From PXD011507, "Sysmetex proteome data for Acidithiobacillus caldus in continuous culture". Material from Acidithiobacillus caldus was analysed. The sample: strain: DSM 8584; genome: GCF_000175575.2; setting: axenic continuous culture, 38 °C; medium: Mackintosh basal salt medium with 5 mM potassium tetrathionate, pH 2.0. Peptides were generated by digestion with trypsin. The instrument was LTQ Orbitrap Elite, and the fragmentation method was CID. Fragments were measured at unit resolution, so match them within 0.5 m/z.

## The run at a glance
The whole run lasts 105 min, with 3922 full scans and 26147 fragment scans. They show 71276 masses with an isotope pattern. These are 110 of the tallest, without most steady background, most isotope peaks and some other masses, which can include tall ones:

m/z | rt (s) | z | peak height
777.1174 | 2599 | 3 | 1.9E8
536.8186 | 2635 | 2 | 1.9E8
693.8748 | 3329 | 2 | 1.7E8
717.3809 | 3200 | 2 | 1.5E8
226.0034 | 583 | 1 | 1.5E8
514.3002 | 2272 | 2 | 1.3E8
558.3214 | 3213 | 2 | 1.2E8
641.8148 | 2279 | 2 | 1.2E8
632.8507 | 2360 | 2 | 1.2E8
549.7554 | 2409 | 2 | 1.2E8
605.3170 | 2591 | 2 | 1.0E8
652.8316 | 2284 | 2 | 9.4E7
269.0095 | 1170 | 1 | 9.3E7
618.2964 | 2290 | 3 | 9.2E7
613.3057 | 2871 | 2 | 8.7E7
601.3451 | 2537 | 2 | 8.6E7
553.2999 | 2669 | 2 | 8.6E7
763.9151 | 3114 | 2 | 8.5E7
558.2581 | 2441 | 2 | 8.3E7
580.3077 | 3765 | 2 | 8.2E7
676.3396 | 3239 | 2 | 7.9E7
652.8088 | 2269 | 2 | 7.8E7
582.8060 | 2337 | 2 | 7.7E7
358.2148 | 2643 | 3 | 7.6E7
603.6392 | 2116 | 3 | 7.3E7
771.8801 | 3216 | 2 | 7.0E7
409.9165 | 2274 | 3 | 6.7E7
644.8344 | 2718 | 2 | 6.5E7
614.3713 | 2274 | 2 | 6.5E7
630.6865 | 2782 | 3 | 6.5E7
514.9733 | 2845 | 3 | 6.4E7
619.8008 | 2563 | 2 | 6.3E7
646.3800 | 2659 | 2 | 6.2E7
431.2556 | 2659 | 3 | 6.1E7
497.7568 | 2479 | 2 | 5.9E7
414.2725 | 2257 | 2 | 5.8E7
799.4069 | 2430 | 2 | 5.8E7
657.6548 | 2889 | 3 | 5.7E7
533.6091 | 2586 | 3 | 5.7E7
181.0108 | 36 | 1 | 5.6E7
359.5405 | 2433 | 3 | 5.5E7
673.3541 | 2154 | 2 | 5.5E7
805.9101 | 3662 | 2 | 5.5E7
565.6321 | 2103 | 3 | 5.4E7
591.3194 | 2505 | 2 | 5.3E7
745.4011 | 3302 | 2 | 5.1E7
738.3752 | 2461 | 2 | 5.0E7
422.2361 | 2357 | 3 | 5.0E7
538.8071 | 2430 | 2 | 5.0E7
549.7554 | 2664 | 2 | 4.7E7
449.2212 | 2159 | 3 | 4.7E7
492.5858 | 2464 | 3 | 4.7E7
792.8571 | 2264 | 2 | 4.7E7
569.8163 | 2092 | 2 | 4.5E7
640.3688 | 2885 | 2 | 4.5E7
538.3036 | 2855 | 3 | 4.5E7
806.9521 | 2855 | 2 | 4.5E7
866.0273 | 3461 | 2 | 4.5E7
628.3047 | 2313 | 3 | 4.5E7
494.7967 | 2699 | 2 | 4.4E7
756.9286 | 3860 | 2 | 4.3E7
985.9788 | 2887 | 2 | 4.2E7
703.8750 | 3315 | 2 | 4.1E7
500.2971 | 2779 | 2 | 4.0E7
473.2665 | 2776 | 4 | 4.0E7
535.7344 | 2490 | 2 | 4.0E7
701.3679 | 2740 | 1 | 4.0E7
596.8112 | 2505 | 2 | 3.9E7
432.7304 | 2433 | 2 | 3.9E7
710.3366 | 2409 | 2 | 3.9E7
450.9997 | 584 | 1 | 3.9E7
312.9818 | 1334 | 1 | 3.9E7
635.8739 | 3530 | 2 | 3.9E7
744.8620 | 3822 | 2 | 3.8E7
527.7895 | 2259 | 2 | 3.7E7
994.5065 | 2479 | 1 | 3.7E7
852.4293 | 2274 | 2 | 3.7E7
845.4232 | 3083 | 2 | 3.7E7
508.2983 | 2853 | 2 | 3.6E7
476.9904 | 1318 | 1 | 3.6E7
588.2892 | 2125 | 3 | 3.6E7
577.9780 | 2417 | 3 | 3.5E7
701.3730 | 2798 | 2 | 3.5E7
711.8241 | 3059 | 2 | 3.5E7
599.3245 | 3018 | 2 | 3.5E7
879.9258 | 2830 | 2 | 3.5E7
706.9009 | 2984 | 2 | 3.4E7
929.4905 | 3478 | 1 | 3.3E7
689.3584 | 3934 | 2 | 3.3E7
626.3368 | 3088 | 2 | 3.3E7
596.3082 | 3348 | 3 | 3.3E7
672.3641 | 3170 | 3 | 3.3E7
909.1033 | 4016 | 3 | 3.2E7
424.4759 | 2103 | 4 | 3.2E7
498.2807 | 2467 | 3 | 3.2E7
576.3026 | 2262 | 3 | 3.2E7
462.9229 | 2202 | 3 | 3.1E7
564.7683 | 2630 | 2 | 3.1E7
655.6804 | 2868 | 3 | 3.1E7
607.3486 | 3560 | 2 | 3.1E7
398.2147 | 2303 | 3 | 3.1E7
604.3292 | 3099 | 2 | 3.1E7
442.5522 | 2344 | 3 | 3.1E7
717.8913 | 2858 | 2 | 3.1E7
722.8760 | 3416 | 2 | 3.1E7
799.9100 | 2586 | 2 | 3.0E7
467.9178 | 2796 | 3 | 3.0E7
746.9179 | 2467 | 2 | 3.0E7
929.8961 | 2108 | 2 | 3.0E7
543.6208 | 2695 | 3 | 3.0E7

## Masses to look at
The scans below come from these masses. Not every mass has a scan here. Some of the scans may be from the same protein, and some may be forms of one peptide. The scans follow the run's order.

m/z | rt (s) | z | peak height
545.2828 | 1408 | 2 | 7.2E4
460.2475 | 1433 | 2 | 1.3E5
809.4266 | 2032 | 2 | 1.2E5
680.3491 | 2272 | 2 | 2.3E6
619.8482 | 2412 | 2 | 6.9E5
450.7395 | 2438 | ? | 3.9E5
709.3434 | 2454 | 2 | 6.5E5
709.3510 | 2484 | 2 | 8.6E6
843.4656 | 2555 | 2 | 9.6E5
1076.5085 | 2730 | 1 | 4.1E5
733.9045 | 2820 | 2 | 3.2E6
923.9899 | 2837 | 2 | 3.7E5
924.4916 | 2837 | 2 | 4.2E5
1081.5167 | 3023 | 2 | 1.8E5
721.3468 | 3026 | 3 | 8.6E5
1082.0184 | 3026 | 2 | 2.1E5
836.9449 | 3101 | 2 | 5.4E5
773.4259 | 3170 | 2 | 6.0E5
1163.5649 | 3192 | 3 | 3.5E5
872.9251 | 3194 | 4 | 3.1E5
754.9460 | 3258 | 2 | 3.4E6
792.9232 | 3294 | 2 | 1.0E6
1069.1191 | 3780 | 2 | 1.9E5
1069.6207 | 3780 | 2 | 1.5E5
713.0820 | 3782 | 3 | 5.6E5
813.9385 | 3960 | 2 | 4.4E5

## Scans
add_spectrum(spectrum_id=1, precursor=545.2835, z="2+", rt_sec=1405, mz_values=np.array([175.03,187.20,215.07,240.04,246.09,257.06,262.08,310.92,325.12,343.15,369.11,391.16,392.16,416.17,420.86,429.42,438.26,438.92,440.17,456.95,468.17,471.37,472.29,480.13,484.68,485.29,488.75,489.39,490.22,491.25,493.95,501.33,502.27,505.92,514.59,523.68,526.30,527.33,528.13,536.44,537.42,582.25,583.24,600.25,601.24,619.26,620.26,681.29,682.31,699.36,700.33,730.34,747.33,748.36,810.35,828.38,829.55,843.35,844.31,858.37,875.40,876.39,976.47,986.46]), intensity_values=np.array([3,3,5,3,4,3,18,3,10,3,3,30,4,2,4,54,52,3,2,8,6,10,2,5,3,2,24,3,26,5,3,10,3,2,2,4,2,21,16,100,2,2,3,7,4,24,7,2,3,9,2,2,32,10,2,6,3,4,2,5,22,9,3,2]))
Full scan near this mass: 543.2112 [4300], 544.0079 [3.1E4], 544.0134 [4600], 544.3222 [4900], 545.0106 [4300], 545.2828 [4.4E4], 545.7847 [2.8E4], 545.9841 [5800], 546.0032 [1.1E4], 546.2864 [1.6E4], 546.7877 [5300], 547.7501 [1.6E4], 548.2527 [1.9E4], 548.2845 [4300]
Best match: LTQQEVESR (prob. 99%)
Assignments: y1 (175.03), a2 (187.20), b2 (215.07), y2 (262.08), b3-H2O (325.12), b3 (343.15), y3 (391.16), y3 isotope (392.16), y7-H2O^2 (429.42), y7^2 (438.26), b4 (471.37), y8^2 (488.75), y4 (490.22), y4 isotope (491.25), precursor-H2O^2 (536.44), b5-H2O (582.25), b5-NH3 (583.24), b5 (600.25), y5 (619.26), y5 isotope (620.26), b6-H2O (681.29), b6-NH3 (682.31), b6 (699.36), b6 isotope (700.33), y6-NH3 (730.34), y6 (747.33), y6 isotope (748.36), b7-H2O (810.35), b7 (828.38), b7 isotope (829.55), y7-NH3 (858.37), y7 (875.40), y7 isotope (876.39), y8 (976.47)

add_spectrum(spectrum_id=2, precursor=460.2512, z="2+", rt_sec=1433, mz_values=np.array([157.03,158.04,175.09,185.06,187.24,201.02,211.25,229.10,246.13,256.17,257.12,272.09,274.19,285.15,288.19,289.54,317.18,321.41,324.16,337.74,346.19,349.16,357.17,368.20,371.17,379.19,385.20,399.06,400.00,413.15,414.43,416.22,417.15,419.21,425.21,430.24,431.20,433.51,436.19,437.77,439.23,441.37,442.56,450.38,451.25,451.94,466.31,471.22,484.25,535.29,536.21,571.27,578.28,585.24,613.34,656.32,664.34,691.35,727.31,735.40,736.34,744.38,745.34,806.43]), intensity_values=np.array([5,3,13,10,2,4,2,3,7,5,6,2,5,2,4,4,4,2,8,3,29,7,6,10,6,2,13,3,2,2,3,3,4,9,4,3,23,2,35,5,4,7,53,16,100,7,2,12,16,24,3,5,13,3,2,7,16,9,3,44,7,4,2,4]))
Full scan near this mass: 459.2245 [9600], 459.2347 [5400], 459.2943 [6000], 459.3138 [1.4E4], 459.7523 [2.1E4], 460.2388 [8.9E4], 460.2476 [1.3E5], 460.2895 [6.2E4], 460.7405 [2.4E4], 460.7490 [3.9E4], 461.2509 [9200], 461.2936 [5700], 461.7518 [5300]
Best match: LAAEVSSSR (prob. 90%)
Assignments: y1 (175.09), b2 (185.06), b3 (256.17), y3 (349.16), a4 (357.17), y7^2 or b4-NH3 (368.20), b4 (385.20), y4-NH3 (419.21), y4 (436.19), precursor-H2O^2 (451.25), b5-H2O (466.31), b5 (484.25), y5 (535.29), y5 isotope (536.21), b6 (571.27), y6 (664.34), b8-H2O (727.31), y7 (735.40), y7 isotope (736.34), y8 (806.43)

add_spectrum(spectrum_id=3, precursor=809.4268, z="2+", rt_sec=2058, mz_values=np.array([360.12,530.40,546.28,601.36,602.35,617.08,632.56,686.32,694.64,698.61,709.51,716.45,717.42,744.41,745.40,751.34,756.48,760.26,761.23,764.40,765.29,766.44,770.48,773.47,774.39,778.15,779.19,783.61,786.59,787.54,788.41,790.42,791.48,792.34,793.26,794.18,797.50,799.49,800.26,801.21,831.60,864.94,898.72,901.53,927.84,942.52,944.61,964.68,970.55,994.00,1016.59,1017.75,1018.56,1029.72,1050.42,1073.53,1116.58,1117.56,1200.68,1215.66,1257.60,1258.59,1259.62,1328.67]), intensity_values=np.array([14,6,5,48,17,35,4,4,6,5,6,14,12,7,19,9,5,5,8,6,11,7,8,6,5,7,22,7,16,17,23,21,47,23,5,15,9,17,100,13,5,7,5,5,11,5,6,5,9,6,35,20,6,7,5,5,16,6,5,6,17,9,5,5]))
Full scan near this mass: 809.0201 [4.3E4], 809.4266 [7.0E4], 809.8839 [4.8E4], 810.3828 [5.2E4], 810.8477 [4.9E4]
Best match: LAAEVSSSRDALQGGR as its M+1 isotope (prob. 90%)
Assignments: y5 (530.40), y6 (601.36), y6 isotope (602.35), y12^2 (617.08), y7 (716.45), b8 (745.40), precursor-H2O^2 (800.26), b9 (901.53), y9-NH3 (942.52), b10 (1016.59), b10 isotope (1017.75), y11-NH3 (1116.58), y11-NH3 isotope (1117.56), b12 (1200.68), y12-NH3 (1215.66), b13 (1328.67)

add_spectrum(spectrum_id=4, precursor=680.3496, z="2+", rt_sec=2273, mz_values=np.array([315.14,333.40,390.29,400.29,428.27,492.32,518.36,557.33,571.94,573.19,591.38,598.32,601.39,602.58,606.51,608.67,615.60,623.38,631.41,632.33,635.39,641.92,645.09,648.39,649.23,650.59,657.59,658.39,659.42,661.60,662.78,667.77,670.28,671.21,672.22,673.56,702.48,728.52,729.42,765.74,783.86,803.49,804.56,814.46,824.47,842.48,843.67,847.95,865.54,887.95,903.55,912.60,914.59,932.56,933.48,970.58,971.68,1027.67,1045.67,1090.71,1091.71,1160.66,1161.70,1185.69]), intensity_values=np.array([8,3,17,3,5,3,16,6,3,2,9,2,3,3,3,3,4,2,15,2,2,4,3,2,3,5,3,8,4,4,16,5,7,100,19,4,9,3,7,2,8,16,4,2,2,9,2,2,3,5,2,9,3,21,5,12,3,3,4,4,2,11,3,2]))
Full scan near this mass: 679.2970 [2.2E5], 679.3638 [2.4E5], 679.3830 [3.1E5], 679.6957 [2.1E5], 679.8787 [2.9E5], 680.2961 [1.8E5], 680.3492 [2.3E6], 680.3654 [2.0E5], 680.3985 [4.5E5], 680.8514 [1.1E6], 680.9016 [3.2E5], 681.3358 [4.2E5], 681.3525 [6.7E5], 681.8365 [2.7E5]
Best match: AQDIETALQGGTR (prob. 99%)
Assignments: b3 (315.14), y3 (333.40), y4 (390.29), a4 (400.29), b4 (428.27), y5 (518.36), b5 (557.33), y6 (631.41), y6 isotope (632.33), b6 (658.39), b6 isotope (659.42), precursor-H2O^2 (671.21), y7 (702.48), b7 (729.42), y8 (803.49), y8 isotope (804.56), a8 (814.46), b8-H2O (824.47), b8 (842.48), b8 isotope (843.67), y9-H2O (914.59), y9 (932.56), y9 isotope (933.48), b9 (970.58), b9 isotope (971.68), y10 (1045.67), y11 (1160.66), y11 isotope (1161.70), b12 (1185.69)

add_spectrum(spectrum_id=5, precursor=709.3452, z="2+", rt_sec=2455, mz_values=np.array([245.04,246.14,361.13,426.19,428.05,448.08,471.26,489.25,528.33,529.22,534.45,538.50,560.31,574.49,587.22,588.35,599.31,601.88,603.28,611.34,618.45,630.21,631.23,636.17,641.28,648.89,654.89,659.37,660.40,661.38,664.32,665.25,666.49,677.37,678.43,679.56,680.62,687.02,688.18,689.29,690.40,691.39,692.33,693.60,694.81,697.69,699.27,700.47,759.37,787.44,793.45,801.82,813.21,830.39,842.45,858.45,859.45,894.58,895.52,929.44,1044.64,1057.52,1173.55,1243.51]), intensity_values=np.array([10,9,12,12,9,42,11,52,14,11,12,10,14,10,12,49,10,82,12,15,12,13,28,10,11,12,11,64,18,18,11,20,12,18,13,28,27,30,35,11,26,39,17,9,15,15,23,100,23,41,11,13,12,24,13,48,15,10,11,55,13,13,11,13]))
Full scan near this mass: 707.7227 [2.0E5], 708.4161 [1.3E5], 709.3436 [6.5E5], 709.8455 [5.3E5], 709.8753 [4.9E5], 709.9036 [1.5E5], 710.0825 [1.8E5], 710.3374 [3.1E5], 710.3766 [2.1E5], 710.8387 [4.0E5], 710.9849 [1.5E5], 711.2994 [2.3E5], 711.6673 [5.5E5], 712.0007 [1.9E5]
Best match: MLEDAAQAVQDAR (prob. 99%)
Assignments: b2 (245.04), y2 (246.14), y3 (361.13), b4-H2O or y4-H2O (471.26), y4 or b4 (489.25), b5 (560.31), y5 (588.35), a6 (603.28), b6 (631.23), y6 (659.37), y6 isotope (660.40), precursor-H2O^2 (700.47), b7 (759.37), y7 (787.44), b8 (830.39), y8 (858.45), y8 isotope (859.45), y9 or b9 (929.44), y10 (1044.64), b10 (1057.52), y11 (1173.55), b12 (1243.51)

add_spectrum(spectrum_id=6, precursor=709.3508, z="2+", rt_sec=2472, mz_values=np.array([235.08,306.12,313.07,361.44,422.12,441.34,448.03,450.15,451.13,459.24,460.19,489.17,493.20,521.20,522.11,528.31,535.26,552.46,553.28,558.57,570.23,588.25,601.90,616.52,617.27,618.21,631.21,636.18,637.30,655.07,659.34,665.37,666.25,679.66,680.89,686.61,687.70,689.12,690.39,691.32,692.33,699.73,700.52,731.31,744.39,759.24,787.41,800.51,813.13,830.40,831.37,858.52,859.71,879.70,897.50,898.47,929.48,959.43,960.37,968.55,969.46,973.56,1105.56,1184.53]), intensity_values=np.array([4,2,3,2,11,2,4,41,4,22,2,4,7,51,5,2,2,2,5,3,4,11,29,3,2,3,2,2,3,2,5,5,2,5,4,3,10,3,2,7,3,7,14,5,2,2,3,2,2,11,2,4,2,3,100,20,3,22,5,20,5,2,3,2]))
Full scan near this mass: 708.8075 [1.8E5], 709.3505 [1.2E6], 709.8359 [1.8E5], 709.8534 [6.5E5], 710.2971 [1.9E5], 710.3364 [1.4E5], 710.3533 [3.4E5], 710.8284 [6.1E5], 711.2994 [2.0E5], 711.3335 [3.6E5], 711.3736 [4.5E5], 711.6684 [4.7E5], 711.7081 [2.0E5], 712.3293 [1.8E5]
Same precursor as scan 5 and at about the same time. The peaks in common include that scan's b6, b7, b8, y5, y6, y7 and y8.
Best match: MLEDAAQAVQDAR (prob. 50%) / other (prob. 50%)
Assignments: y5-H2O (570.23), y5 (588.25), b6 (631.21), y6 (659.34), precursor-H2O^2 (700.52), a7 (731.31), b7 (759.24), y7 (787.41), b8 (830.40), b8 isotope (831.37), y8 (858.52), y8 isotope (859.71)

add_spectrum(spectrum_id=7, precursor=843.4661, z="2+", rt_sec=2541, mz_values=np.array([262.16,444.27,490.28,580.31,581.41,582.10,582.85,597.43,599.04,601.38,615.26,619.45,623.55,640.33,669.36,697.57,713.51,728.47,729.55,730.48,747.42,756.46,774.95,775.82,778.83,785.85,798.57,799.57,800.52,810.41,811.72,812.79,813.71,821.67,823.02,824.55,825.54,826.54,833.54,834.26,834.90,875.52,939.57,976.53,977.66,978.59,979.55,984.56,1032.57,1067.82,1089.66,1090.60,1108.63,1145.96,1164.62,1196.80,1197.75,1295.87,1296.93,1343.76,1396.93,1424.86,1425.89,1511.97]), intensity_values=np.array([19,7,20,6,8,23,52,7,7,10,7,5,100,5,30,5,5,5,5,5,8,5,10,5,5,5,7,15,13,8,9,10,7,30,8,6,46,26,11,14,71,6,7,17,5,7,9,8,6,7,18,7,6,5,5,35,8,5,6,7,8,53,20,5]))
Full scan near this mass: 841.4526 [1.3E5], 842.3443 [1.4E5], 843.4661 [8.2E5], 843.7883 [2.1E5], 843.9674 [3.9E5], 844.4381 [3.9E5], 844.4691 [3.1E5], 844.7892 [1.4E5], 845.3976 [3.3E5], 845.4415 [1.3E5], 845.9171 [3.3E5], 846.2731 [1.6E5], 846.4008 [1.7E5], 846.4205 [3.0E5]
Against scan 1, the neutral mass is about 596.37 Da heavier. The peaks in common include that scan's y2, y4, y5, y6, y7 and y8. Shifted by that mass: that scan's b2 to 811.72 (b7 here), b3 to 939.57 (b8 here), b4 to 1067.82 (b9 here), b5 to 1196.80 (b10 here), b6 to 1295.87 (b11 here).
Best match: ILVDRLTQQEVESR (prob. 99%)
Assignments: y2 (262.16), y4 (490.28), b5-NH3 (580.31), b5 (597.43), y5-H2O (601.38), y5 (619.45), y10^2 (623.55), y6 (747.42), b7 (811.72), precursor-H2O^2 (834.90), y7 (875.52), b8 (939.57), y8 (976.53), y8 isotope (977.66), b9 (1067.82), y9 (1089.66), y9 isotope (1090.60), b10 (1196.80), b10 isotope (1197.75), b11 (1295.87), y11-NH3 (1343.76), a12 (1396.93), b12 (1424.86), b12 isotope (1425.89), b13 (1511.97)

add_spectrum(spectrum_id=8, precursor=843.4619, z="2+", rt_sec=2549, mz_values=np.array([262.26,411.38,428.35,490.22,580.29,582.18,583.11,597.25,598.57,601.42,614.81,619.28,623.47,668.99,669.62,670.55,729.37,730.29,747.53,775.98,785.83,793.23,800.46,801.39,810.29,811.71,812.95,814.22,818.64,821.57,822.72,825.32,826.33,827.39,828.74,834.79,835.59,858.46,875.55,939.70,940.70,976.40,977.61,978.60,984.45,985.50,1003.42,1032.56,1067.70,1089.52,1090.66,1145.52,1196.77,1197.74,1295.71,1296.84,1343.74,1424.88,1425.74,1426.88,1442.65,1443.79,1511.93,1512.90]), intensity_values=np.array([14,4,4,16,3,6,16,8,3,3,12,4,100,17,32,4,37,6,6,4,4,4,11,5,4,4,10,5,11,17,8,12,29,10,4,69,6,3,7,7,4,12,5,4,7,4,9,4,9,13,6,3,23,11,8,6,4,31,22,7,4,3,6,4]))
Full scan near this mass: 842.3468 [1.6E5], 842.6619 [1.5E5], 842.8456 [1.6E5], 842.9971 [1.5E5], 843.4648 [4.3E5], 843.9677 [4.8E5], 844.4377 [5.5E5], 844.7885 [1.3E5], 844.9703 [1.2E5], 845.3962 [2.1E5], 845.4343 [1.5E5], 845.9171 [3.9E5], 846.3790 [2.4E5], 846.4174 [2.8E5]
Same precursor as scan 7 and at about the same time. Shared peaks include that scan's y2, y4, y5, y6, y7, y8, y9 and y10^2.
Best match: ILVDRLTQQEVESR (prob. 90%)
Assignments: y2 (262.26), y4 (490.22), b5-NH3 (580.29), b5 (597.25), y5-H2O (601.42), y5 (619.28), y10^2 (623.47), y6-H2O (729.37), y6 (747.53), b7 (811.71), precursor-H2O^2 (834.79), y7-NH3 (858.46), y7 (875.55), b8 (939.70), b8 isotope (940.70), y8 (976.40), b9 (1067.70), y9 (1089.52), y9 isotope (1090.66), b10 (1196.77), b10 isotope (1197.74), b11 (1295.71), b11 isotope (1296.84), y11-NH3 (1343.74), b12 (1424.88), b12 isotope (1425.74), y12-NH3 (1442.65), y12-NH3 isotope (1443.79), b13 (1511.93), b13 isotope (1512.90)

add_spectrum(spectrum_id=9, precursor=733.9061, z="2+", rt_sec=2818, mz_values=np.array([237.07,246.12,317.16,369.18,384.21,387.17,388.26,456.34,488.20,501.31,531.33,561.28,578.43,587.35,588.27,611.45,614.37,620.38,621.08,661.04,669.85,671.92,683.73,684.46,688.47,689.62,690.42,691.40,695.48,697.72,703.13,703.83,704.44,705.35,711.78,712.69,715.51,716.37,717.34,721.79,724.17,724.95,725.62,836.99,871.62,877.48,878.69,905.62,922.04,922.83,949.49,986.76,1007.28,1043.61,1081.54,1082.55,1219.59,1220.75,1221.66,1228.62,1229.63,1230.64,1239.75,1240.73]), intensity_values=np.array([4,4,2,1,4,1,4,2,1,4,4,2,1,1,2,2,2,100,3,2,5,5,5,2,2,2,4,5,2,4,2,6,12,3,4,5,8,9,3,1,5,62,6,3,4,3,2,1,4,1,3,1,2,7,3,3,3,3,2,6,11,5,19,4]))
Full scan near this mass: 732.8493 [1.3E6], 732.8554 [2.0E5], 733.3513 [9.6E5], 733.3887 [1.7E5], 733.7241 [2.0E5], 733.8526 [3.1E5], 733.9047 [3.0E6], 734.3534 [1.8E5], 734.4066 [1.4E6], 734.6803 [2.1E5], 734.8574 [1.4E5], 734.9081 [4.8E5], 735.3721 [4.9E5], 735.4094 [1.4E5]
Best match: QVPVGDEQILAAAR (prob. 99%)
Assignments: y2 (246.12), y4 (388.26), y5 (501.31), y12^2 (620.38), precursor-H2O^2 (724.95), y8 (871.62), b9-NH3 (949.49), y10 (1043.61), y12 (1239.75), y12 isotope (1240.73)

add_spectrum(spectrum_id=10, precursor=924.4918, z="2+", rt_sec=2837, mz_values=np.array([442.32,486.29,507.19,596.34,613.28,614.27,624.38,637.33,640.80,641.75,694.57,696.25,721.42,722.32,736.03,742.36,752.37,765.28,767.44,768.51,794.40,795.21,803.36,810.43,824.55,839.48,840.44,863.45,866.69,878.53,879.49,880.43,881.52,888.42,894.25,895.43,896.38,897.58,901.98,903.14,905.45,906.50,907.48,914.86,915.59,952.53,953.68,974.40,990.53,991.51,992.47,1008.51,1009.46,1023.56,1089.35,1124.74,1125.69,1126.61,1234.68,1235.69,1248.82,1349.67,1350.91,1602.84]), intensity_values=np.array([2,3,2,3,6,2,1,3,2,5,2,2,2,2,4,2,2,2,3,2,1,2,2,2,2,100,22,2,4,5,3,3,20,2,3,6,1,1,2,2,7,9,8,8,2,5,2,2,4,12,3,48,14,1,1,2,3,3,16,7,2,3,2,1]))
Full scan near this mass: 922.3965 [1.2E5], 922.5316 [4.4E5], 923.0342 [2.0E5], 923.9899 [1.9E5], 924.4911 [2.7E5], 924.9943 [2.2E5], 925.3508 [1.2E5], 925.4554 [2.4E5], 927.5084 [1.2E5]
Best match: LQQQDPNALPPEEVLR as its M+1 isotope (prob. 90%)
Assignments: b5-NH3 (596.34), b5 (613.28), b5 isotope (614.27), y6 (742.36), y14^2 (803.36), y7 (839.48), y7 isotope (840.44), b8-NH3 (878.53), b8-NH3 isotope (879.49), b8 (895.43), b8 isotope (896.38), y8 (952.53), y8 isotope (953.68), b9-H2O (990.53), b9-NH3 (991.51), b9-NH3 isotope (992.47), b9 (1008.51), b9 isotope (1009.46), y11 (1234.68), y11 isotope (1235.69), y12 (1349.67)

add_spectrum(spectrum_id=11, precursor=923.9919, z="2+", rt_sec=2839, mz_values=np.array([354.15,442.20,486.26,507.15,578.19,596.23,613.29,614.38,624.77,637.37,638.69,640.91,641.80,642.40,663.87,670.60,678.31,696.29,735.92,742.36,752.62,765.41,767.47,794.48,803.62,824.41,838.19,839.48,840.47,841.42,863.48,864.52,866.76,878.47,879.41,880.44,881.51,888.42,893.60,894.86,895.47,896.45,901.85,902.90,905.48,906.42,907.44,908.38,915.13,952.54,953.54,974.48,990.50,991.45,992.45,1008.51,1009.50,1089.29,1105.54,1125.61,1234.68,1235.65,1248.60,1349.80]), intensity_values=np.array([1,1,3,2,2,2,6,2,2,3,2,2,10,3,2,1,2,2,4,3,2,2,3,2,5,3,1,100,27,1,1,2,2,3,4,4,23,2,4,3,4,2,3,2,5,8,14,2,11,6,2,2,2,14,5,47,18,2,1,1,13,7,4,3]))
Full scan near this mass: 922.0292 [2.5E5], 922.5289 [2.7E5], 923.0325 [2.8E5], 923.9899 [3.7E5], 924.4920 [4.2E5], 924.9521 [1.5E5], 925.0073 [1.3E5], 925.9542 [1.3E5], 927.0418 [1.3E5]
Best match: LQQQDPNALPPEEVLR (prob. 90%)
Assignments: b5-NH3 (596.23), b5 (613.29), b5 isotope (614.38), y6 (742.36), b7 (824.41), y7 (839.48), y7 isotope (840.47), b8-NH3 (878.47), b8 (895.47), b8 isotope (896.45), precursor-H2O^2 (915.13), y8 (952.54), y8 isotope (953.54), b9-H2O (990.50), b9-NH3 (991.45), b9-NH3 isotope (992.45), b9 (1008.51), b9 isotope (1009.50), b10 (1105.54), y11 (1234.68), y11 isotope (1235.65), y12 (1349.80)

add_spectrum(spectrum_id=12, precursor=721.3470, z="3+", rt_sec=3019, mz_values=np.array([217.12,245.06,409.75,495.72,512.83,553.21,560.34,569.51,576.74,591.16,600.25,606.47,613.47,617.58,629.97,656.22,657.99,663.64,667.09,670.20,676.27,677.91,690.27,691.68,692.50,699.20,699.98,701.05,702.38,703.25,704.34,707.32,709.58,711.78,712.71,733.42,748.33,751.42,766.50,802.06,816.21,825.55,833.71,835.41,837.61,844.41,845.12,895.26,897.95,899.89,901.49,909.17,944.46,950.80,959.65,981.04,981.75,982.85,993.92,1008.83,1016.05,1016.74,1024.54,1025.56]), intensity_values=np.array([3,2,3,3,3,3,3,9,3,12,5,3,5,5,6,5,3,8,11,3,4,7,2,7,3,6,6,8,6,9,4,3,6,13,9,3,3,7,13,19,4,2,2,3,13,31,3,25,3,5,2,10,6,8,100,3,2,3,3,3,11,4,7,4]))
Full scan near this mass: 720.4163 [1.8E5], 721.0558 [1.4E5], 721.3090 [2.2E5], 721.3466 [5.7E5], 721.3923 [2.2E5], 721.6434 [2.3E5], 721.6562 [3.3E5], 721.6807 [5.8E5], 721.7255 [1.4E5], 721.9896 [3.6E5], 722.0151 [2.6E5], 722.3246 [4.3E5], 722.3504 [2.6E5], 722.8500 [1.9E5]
Best match: MLEDAAQAVQDARWEEATK (prob. 99%)
Assignments: a2 (217.12), b2 (245.06), y16-H2O^3 (591.16), y11^2 (667.09), y12^2 (702.38), y13^2 (766.50), y14^2 (802.06), y15^2 (837.61), y16^2 (895.26), y17^2 (959.65), y18^2 (1016.05)

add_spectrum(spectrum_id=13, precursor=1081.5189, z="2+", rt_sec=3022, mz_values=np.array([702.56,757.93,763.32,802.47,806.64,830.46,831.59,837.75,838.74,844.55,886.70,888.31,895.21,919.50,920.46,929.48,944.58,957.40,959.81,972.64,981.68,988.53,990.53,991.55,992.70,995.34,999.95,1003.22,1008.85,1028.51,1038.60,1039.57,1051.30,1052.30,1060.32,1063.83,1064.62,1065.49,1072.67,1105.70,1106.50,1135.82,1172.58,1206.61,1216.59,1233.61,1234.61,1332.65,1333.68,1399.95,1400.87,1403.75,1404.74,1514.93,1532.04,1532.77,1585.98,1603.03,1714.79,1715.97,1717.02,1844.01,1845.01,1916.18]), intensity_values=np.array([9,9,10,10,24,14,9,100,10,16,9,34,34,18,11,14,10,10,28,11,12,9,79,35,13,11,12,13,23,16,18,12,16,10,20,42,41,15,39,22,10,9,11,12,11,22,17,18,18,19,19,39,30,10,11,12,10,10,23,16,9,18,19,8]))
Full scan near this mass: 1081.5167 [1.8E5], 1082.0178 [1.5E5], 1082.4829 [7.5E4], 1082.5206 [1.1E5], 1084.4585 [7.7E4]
The same neutral mass as scan 12, in a different charge state and at about the same time. The peaks in common include scan 12's y12^2, y15^2 and y16^2.
Best match: MLEDAAQAVQDARWEEATK (prob. 99%)
Assignments: y12^2 (702.56), y6 (763.32), b8 (830.46), b8 isotope (831.59), y15^2 (837.75), y16^2 (895.21), y7 (919.50), y7 isotope (920.46), b9 (929.48), y8 (990.53), y8 isotope (991.55), precursor-H2O^2 (1072.67), y9 (1105.70), y9 isotope (1106.50), b11 (1172.58), y10-NH3 (1216.59), y10 (1233.61), y10 isotope (1234.61), y11 (1332.65), y11 isotope (1333.68), y12 (1403.75), y12 isotope (1404.74), b15 (1714.79), b15 isotope (1715.97), b16 (1844.01), b16 isotope (1845.01)

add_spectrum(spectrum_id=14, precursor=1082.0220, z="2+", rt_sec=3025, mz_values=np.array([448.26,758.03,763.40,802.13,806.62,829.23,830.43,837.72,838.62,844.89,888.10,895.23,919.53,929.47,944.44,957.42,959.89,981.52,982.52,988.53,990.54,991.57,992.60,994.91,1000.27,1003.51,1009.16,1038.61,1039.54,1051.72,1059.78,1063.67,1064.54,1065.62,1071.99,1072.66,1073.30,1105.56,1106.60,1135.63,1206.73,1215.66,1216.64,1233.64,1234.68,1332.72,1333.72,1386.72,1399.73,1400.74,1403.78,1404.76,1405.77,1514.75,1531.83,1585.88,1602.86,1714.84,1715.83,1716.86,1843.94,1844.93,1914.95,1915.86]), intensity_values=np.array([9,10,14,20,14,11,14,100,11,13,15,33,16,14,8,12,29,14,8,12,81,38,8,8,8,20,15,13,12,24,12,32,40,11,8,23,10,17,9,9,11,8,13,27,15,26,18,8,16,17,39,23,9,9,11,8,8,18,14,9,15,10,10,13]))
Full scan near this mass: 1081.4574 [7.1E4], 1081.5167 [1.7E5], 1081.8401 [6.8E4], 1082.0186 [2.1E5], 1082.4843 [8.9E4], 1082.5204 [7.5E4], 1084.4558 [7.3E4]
Best match: MLEDAAQAVQDARWEEATK as its M+1 isotope (prob. 99%)
Assignments: y4 (448.26), y6 (763.40), y14^2 (802.13), b8 (830.43), y15^2 (837.72), y16^2 (895.23), y7 (919.53), b9 (929.47), y8 (990.54), y8 isotope (991.57), precursor-H2O^2 (1072.66), y9 (1105.56), y9 isotope (1106.60), y10-H2O or a12 (1215.66), y10-NH3 (1216.64), y10 (1233.64), y10 isotope (1234.68), y11 (1332.72), y11 isotope (1333.72), y12-NH3 (1386.72), b13 (1399.73), b13 isotope (1400.74), y12 (1403.78), y12 isotope (1404.76), y13-NH3 (1514.75), y13 (1531.83), y14 (1602.86), b15 (1714.84), b15 isotope (1715.83), b16 (1843.94), b16 isotope (1844.93), b17 (1914.95), b17 isotope (1915.86)

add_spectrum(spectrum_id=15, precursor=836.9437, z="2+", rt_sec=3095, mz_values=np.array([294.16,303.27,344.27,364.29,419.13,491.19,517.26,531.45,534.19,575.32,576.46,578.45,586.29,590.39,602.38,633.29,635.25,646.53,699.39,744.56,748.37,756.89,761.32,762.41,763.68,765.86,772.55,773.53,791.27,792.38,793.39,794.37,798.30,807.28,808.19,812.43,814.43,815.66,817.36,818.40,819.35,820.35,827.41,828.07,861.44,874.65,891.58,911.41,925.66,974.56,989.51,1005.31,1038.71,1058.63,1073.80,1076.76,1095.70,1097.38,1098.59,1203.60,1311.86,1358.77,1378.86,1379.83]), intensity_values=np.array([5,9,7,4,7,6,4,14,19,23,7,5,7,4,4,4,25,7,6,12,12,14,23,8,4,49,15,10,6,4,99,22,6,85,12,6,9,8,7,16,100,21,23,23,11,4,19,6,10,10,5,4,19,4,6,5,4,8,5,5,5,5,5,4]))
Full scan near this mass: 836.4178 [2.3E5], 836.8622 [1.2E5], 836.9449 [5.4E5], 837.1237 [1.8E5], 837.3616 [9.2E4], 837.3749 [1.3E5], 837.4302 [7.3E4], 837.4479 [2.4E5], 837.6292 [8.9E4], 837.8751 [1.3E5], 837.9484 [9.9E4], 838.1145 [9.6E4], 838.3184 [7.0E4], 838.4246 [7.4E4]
Best match: AAPSDSAVLLLGESGTGK (prob. 90%)
Assignments: y4-H2O (344.27), y7 (635.25), b8 (699.39), y8 (748.37), y16-H2O^2 (756.89), y16^2 (765.86), b9 (812.43), precursor-H2O^2 (828.07), y9 (861.44), y10 (974.56), b11 (1038.71), b12 (1095.70)

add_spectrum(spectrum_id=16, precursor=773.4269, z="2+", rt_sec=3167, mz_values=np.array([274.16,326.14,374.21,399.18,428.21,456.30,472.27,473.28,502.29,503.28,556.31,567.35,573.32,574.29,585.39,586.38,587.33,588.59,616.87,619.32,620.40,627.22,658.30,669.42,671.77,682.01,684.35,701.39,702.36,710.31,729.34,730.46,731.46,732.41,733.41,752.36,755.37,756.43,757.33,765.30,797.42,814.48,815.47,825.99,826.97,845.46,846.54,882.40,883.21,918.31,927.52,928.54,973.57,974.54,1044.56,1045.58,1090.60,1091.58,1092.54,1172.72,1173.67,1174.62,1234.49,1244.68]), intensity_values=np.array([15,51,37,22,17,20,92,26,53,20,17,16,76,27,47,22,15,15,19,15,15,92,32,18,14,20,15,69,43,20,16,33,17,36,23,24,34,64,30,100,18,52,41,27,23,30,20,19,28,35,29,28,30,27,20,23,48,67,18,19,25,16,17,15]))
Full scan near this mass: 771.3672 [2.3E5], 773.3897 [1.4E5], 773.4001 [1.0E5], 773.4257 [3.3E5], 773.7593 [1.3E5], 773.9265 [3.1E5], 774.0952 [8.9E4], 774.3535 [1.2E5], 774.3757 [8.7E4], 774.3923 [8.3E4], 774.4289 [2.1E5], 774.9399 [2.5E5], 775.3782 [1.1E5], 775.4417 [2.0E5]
Best match: VGDAIYILQAQAQR (prob. 99%)
Assignments: y3 (374.21), a5 (428.21), b5 (456.30), y4 (502.29), y4 isotope (503.28), y5-NH3 (556.31), y5 (573.32), y5 isotope (574.29), b6 (619.32), y6-NH3 (684.35), y6 (701.39), b7 (732.41), y7-NH3 (797.42), y7 (814.48), b8 (845.46), b8 isotope (846.54), y8 (927.52), b9 (973.57), b10 (1044.56), y9 (1090.60), b11 (1172.72)

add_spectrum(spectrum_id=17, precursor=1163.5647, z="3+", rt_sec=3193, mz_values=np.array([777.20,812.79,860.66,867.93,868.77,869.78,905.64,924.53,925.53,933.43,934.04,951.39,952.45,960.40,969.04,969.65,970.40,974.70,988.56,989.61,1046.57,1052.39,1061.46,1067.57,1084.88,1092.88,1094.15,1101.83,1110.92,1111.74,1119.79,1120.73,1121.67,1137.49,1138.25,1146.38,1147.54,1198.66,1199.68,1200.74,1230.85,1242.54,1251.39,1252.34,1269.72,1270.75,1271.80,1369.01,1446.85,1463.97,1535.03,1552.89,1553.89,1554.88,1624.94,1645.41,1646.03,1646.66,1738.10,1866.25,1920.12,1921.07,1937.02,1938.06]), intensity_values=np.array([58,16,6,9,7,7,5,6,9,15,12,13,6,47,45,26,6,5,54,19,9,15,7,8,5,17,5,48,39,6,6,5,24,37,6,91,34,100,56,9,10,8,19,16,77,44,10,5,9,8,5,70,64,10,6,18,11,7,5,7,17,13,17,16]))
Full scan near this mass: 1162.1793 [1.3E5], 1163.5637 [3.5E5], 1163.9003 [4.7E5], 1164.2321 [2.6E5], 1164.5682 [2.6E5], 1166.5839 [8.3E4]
Best match: QAPATSASDRVYSESSDLAPSVAPLPSNAEDLDK (prob. 90%)
Assignments: y15^2 (777.20), y16^2 (812.79), b17-H2O^2 (867.93), b18-H2O^2 (924.53), b18^2 (933.43), b19^2 (969.04), y9 (988.56), y9 isotope (989.61), b11-NH3 (1067.57), b22-H2O^2 or y10 (1101.83), b22^2 (1110.92), y22^2 (1121.67), b23^2 (1146.38), y11 (1198.66), y11 isotope (1199.68), b25^2 (1251.39), y12 (1269.72), y12 isotope (1270.75), y15 (1552.89), y15 isotope (1553.89), y32^2 (1645.41), b19 (1937.02), b19 isotope (1938.06)

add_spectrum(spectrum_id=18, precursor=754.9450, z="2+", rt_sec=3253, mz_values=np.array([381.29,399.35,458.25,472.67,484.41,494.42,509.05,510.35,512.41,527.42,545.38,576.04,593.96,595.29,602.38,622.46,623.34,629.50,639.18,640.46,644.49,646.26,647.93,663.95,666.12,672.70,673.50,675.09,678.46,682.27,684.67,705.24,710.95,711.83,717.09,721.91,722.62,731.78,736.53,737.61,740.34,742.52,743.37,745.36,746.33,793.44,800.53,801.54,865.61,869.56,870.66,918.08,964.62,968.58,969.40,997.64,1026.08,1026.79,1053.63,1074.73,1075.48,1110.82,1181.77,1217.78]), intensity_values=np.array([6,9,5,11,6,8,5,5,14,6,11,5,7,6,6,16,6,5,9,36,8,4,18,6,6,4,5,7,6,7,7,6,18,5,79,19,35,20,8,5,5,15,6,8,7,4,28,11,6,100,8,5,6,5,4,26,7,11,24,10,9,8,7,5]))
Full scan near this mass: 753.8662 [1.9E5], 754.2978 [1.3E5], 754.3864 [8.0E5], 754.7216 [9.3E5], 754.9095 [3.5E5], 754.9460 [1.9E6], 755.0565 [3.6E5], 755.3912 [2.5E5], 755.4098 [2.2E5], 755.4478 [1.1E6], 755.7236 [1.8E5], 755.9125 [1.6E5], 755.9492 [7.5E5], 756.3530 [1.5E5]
Best match: TLLALQPGAVSSPVR (prob. 99%)
Assignments: b4-H2O (381.29), b4 (399.35), y4 (458.25), a5 (484.41), b5-H2O (494.42), b5 (512.41), y5-H2O (527.42), y5 (545.38), b6-H2O (622.46), b6-H2O isotope (623.34), y13-H2O^2 (639.18), b6 (640.46), y6 (644.49), y13^2 (647.93), b9 (865.61), y9 (869.56), y9 isotope (870.66), b10 (964.62), y10 (997.64), y11 (1110.82), y12 (1181.77), b13-H2O (1217.78)

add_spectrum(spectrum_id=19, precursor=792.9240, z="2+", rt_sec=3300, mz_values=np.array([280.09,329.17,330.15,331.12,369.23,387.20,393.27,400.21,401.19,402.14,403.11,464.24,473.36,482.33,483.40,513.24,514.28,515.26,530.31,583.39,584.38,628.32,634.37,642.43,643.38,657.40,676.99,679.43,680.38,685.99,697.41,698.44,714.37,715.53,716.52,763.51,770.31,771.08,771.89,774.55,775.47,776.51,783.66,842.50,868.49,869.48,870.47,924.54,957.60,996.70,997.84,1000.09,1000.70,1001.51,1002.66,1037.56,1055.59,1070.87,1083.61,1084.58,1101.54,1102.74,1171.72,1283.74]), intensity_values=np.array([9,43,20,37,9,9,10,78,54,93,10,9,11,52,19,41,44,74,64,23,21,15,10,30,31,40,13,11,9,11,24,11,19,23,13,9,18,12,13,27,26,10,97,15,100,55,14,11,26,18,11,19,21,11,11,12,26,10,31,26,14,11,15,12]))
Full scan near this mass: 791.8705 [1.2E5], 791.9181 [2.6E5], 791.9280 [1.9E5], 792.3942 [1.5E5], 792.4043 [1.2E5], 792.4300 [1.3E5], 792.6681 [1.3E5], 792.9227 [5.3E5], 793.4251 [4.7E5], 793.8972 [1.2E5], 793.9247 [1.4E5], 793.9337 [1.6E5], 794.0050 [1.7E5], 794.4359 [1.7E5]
Best match: VDQATLDQAIGNIAR (prob. 99%)
Assignments: y4 (473.36), b5 (515.26), y5 (530.31), b6 (628.32), y6 (643.38), y13^2 (685.99), y7-NH3 (697.41), y7-NH3 isotope (698.44), y7 (714.37), precursor-H2O^2 (783.66), y8 (842.50), b9-H2O (924.54), y9 (957.60), b10-H2O (1037.56), b10 (1055.59), y11 (1171.72)

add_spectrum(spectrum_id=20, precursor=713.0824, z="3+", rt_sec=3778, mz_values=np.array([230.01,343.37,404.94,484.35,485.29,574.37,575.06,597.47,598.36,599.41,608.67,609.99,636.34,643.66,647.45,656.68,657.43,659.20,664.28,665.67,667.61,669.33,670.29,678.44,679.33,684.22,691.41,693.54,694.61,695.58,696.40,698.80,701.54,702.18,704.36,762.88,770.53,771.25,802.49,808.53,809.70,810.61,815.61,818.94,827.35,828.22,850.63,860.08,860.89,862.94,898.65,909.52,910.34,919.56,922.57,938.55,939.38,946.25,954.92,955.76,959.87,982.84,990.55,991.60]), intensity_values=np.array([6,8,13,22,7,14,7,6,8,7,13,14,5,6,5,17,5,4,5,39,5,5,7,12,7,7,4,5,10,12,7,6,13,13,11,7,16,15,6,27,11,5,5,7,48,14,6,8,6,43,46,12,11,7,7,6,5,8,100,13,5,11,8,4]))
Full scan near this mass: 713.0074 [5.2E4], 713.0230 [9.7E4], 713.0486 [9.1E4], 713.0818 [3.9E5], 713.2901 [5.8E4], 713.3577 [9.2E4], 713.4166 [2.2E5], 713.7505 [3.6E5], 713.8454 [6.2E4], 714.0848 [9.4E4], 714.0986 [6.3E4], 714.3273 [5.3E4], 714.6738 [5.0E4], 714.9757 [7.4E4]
Best match: TQLAAILAHAPQNPNIPVLR (prob. 99%)
Assignments: b2 (230.01), b3 (343.37), y7^2 (404.94), y4 (484.35), y10^2 (574.37), y5 (597.47), b6 (598.36), b12^2 (608.67), y11^2 (609.99), b13^2 (665.67), y12^2 (678.44), y14^2 (770.53), b15^2 (771.25), y7 (808.53), y7 isotope (809.70), y15^2 or b16^2 (827.35), y16^2 (862.94), b9 (919.56), y8 (922.57), y18^2 (954.92), b10 (990.55), b10 isotope (991.60)

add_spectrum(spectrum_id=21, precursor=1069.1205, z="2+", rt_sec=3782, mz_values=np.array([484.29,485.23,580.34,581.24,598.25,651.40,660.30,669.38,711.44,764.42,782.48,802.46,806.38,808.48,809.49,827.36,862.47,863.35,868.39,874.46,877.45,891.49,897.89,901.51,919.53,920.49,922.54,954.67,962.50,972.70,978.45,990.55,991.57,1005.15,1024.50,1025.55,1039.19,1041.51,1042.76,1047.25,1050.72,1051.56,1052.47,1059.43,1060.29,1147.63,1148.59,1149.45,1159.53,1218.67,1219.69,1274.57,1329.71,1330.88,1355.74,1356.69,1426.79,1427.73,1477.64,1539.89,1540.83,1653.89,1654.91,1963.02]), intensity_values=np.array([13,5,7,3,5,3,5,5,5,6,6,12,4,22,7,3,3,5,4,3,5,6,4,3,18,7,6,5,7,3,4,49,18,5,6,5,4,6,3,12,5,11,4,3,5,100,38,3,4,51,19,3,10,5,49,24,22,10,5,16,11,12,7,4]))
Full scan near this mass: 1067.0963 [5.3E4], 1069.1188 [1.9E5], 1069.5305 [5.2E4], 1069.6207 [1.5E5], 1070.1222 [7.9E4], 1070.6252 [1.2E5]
Same neutral mass as scan 20, at another charge and at about the same time. Shared peaks include that scan's b6, b9, b10, y4, y7, y8, y16^2 and y18^2.
Best match: TQLAAILAHAPQNPNIPVLR (prob. 99%)
Assignments: y4 (484.29), b5 (485.23), b6 (598.25), b8-H2O (764.42), b8 (782.48), y7 (808.48), y7 isotope (809.49), y16^2 (862.47), a9 (891.49), b9-H2O (901.51), b9 (919.53), b9 isotope (920.49), y8 (922.54), y18^2 (954.67), a10 (962.50), b10 (990.55), b10 isotope (991.57), y9 (1050.72), precursor-H2O^2 (1060.29), y10 (1147.63), y10 isotope (1148.59), y11 (1218.67), y11 isotope (1219.69), b13 (1329.71), b13 isotope (1330.88), y12 (1355.74), y12 isotope (1356.69), y13 or b14 (1426.79), y14 (1539.89), b15 (1540.83), b16 (1653.89), b16 isotope (1654.91), b19 (1963.02)

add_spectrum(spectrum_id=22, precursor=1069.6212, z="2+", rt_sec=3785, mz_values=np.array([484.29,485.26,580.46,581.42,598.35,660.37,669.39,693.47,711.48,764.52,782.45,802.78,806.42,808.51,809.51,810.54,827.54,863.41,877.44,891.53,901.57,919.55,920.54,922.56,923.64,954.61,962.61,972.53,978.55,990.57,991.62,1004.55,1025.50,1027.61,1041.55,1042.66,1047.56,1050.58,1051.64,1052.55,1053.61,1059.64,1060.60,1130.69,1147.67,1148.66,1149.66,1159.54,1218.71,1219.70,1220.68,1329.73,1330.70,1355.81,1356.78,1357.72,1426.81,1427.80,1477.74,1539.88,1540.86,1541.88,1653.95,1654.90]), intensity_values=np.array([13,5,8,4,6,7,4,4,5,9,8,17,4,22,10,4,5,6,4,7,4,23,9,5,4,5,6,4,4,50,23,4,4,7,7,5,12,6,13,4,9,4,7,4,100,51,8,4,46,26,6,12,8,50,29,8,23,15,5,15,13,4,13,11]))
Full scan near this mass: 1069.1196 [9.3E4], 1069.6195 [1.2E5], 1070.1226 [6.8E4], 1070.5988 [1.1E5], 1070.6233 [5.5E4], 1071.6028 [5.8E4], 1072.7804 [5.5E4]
Best match: TQLAAILAHAPQNPNIPVLR as its M+1 isotope (prob. 90%) / TQLAAILAHAPQNPN[+0.9840]IPVLR (prob. 10%)
Assignments under the best match: y4 (484.29), b5 (485.26), b6 (598.35), b8-H2O (764.52), b8 (782.45), y7 (808.51), y7 isotope (809.51), a9 (891.53), b9-H2O (901.57), b9 (919.55), b9 isotope (920.54), y8 (922.56), y18^2 (954.61), a10 (962.61), b10-H2O (972.53), b10 (990.57), b10 isotope (991.62), y9 (1050.58), a11 (1059.64), y10-NH3 (1130.69), y10 (1147.67), y10 isotope (1148.66), y11 (1218.71), y11 isotope (1219.70), b13 (1329.73), b13 isotope (1330.70), y12 (1355.81), y12 isotope (1356.78), y13 or b14 (1426.81), y14 (1539.88), b15 (1540.86), b15 isotope (1541.88), b16 (1653.95), b16 isotope (1654.90)

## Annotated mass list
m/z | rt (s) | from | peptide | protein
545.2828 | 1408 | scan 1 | LTQQEVESR | surA
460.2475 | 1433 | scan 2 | LAAEVSSSR | surA
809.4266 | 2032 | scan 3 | LAAEVSSSRDALQGGR as its M+1 isotope | surA
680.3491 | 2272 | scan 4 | AQDIETALQGGTR | surA
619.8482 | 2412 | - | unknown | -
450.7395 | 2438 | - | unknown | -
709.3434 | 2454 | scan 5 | MLEDAAQAVQDAR | Cation-binding protein (A0A1E7YL34)
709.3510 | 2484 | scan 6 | MLEDAAQAVQDAR (uncertain) | Cation-binding protein (A0A1E7YL34), if the peptide is right
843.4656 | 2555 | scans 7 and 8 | ILVDRLTQQEVESR | surA
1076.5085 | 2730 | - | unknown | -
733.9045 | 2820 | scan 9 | QVPVGDEQILAAAR | surA
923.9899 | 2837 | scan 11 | LQQQDPNALPPEEVLR | surA
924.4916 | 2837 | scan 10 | LQQQDPNALPPEEVLR as its M+1 isotope | surA
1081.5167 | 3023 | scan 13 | MLEDAAQAVQDARWEEATK | Cation-binding protein (A0A1E7YL34)
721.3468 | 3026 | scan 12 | MLEDAAQAVQDARWEEATK | Cation-binding protein (A0A1E7YL34)
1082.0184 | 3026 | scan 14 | MLEDAAQAVQDARWEEATK as its M+1 isotope | Cation-binding protein (A0A1E7YL34)
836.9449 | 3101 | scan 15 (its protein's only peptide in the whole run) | AAPSDSAVLLLGESGTGK | Fis family transcriptional regulator (A0A1E7Z4L5) (rests on one peptide)
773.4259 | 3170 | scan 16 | VGDAIYILQAQAQR | surA
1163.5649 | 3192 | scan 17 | QAPATSASDRVYSESSDLAPSVAPLPSNAEDLDK | surA
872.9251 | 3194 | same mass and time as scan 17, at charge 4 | QAPATSASDRVYSESSDLAPSVAPLPSNAEDLDK | surA
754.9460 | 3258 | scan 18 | TLLALQPGAVSSPVR | surA
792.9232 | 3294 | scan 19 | VDQATLDQAIGNIAR | surA
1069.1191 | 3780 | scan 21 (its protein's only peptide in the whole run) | TQLAAILAHAPQNPNIPVLR | Capsule biosynthesis protein (A0A1E7YN17) (rests on one peptide)
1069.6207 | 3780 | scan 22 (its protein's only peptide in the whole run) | TQLAAILAHAPQNPNIPVLR as its M+1 isotope | Capsule biosynthesis protein (A0A1E7YN17) (rests on one peptide)
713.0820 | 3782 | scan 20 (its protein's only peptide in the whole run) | TQLAAILAHAPQNPNIPVLR | Capsule biosynthesis protein (A0A1E7YN17) (rests on one peptide)
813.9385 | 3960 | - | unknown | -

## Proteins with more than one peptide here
- Scans 1, 2, 3, 4, 7, 8, 9, 10, 11, 16, 17, 18 and 19: 11 peptides of Chaperone SurA (surA, A0A1E7YMV1). These scans cover residues 42-75, 101-116, 140-154, 185-198, 262-277, 352-364 and 400-442 of its 479 residues.
- Scans 5, 12, 13 and 14: 2 peptides of Cation-binding protein (BAE27_10870, A0A1E7YL34). These scans cover residues 19-37 of its 145 residues. Scan 6 may belong here too.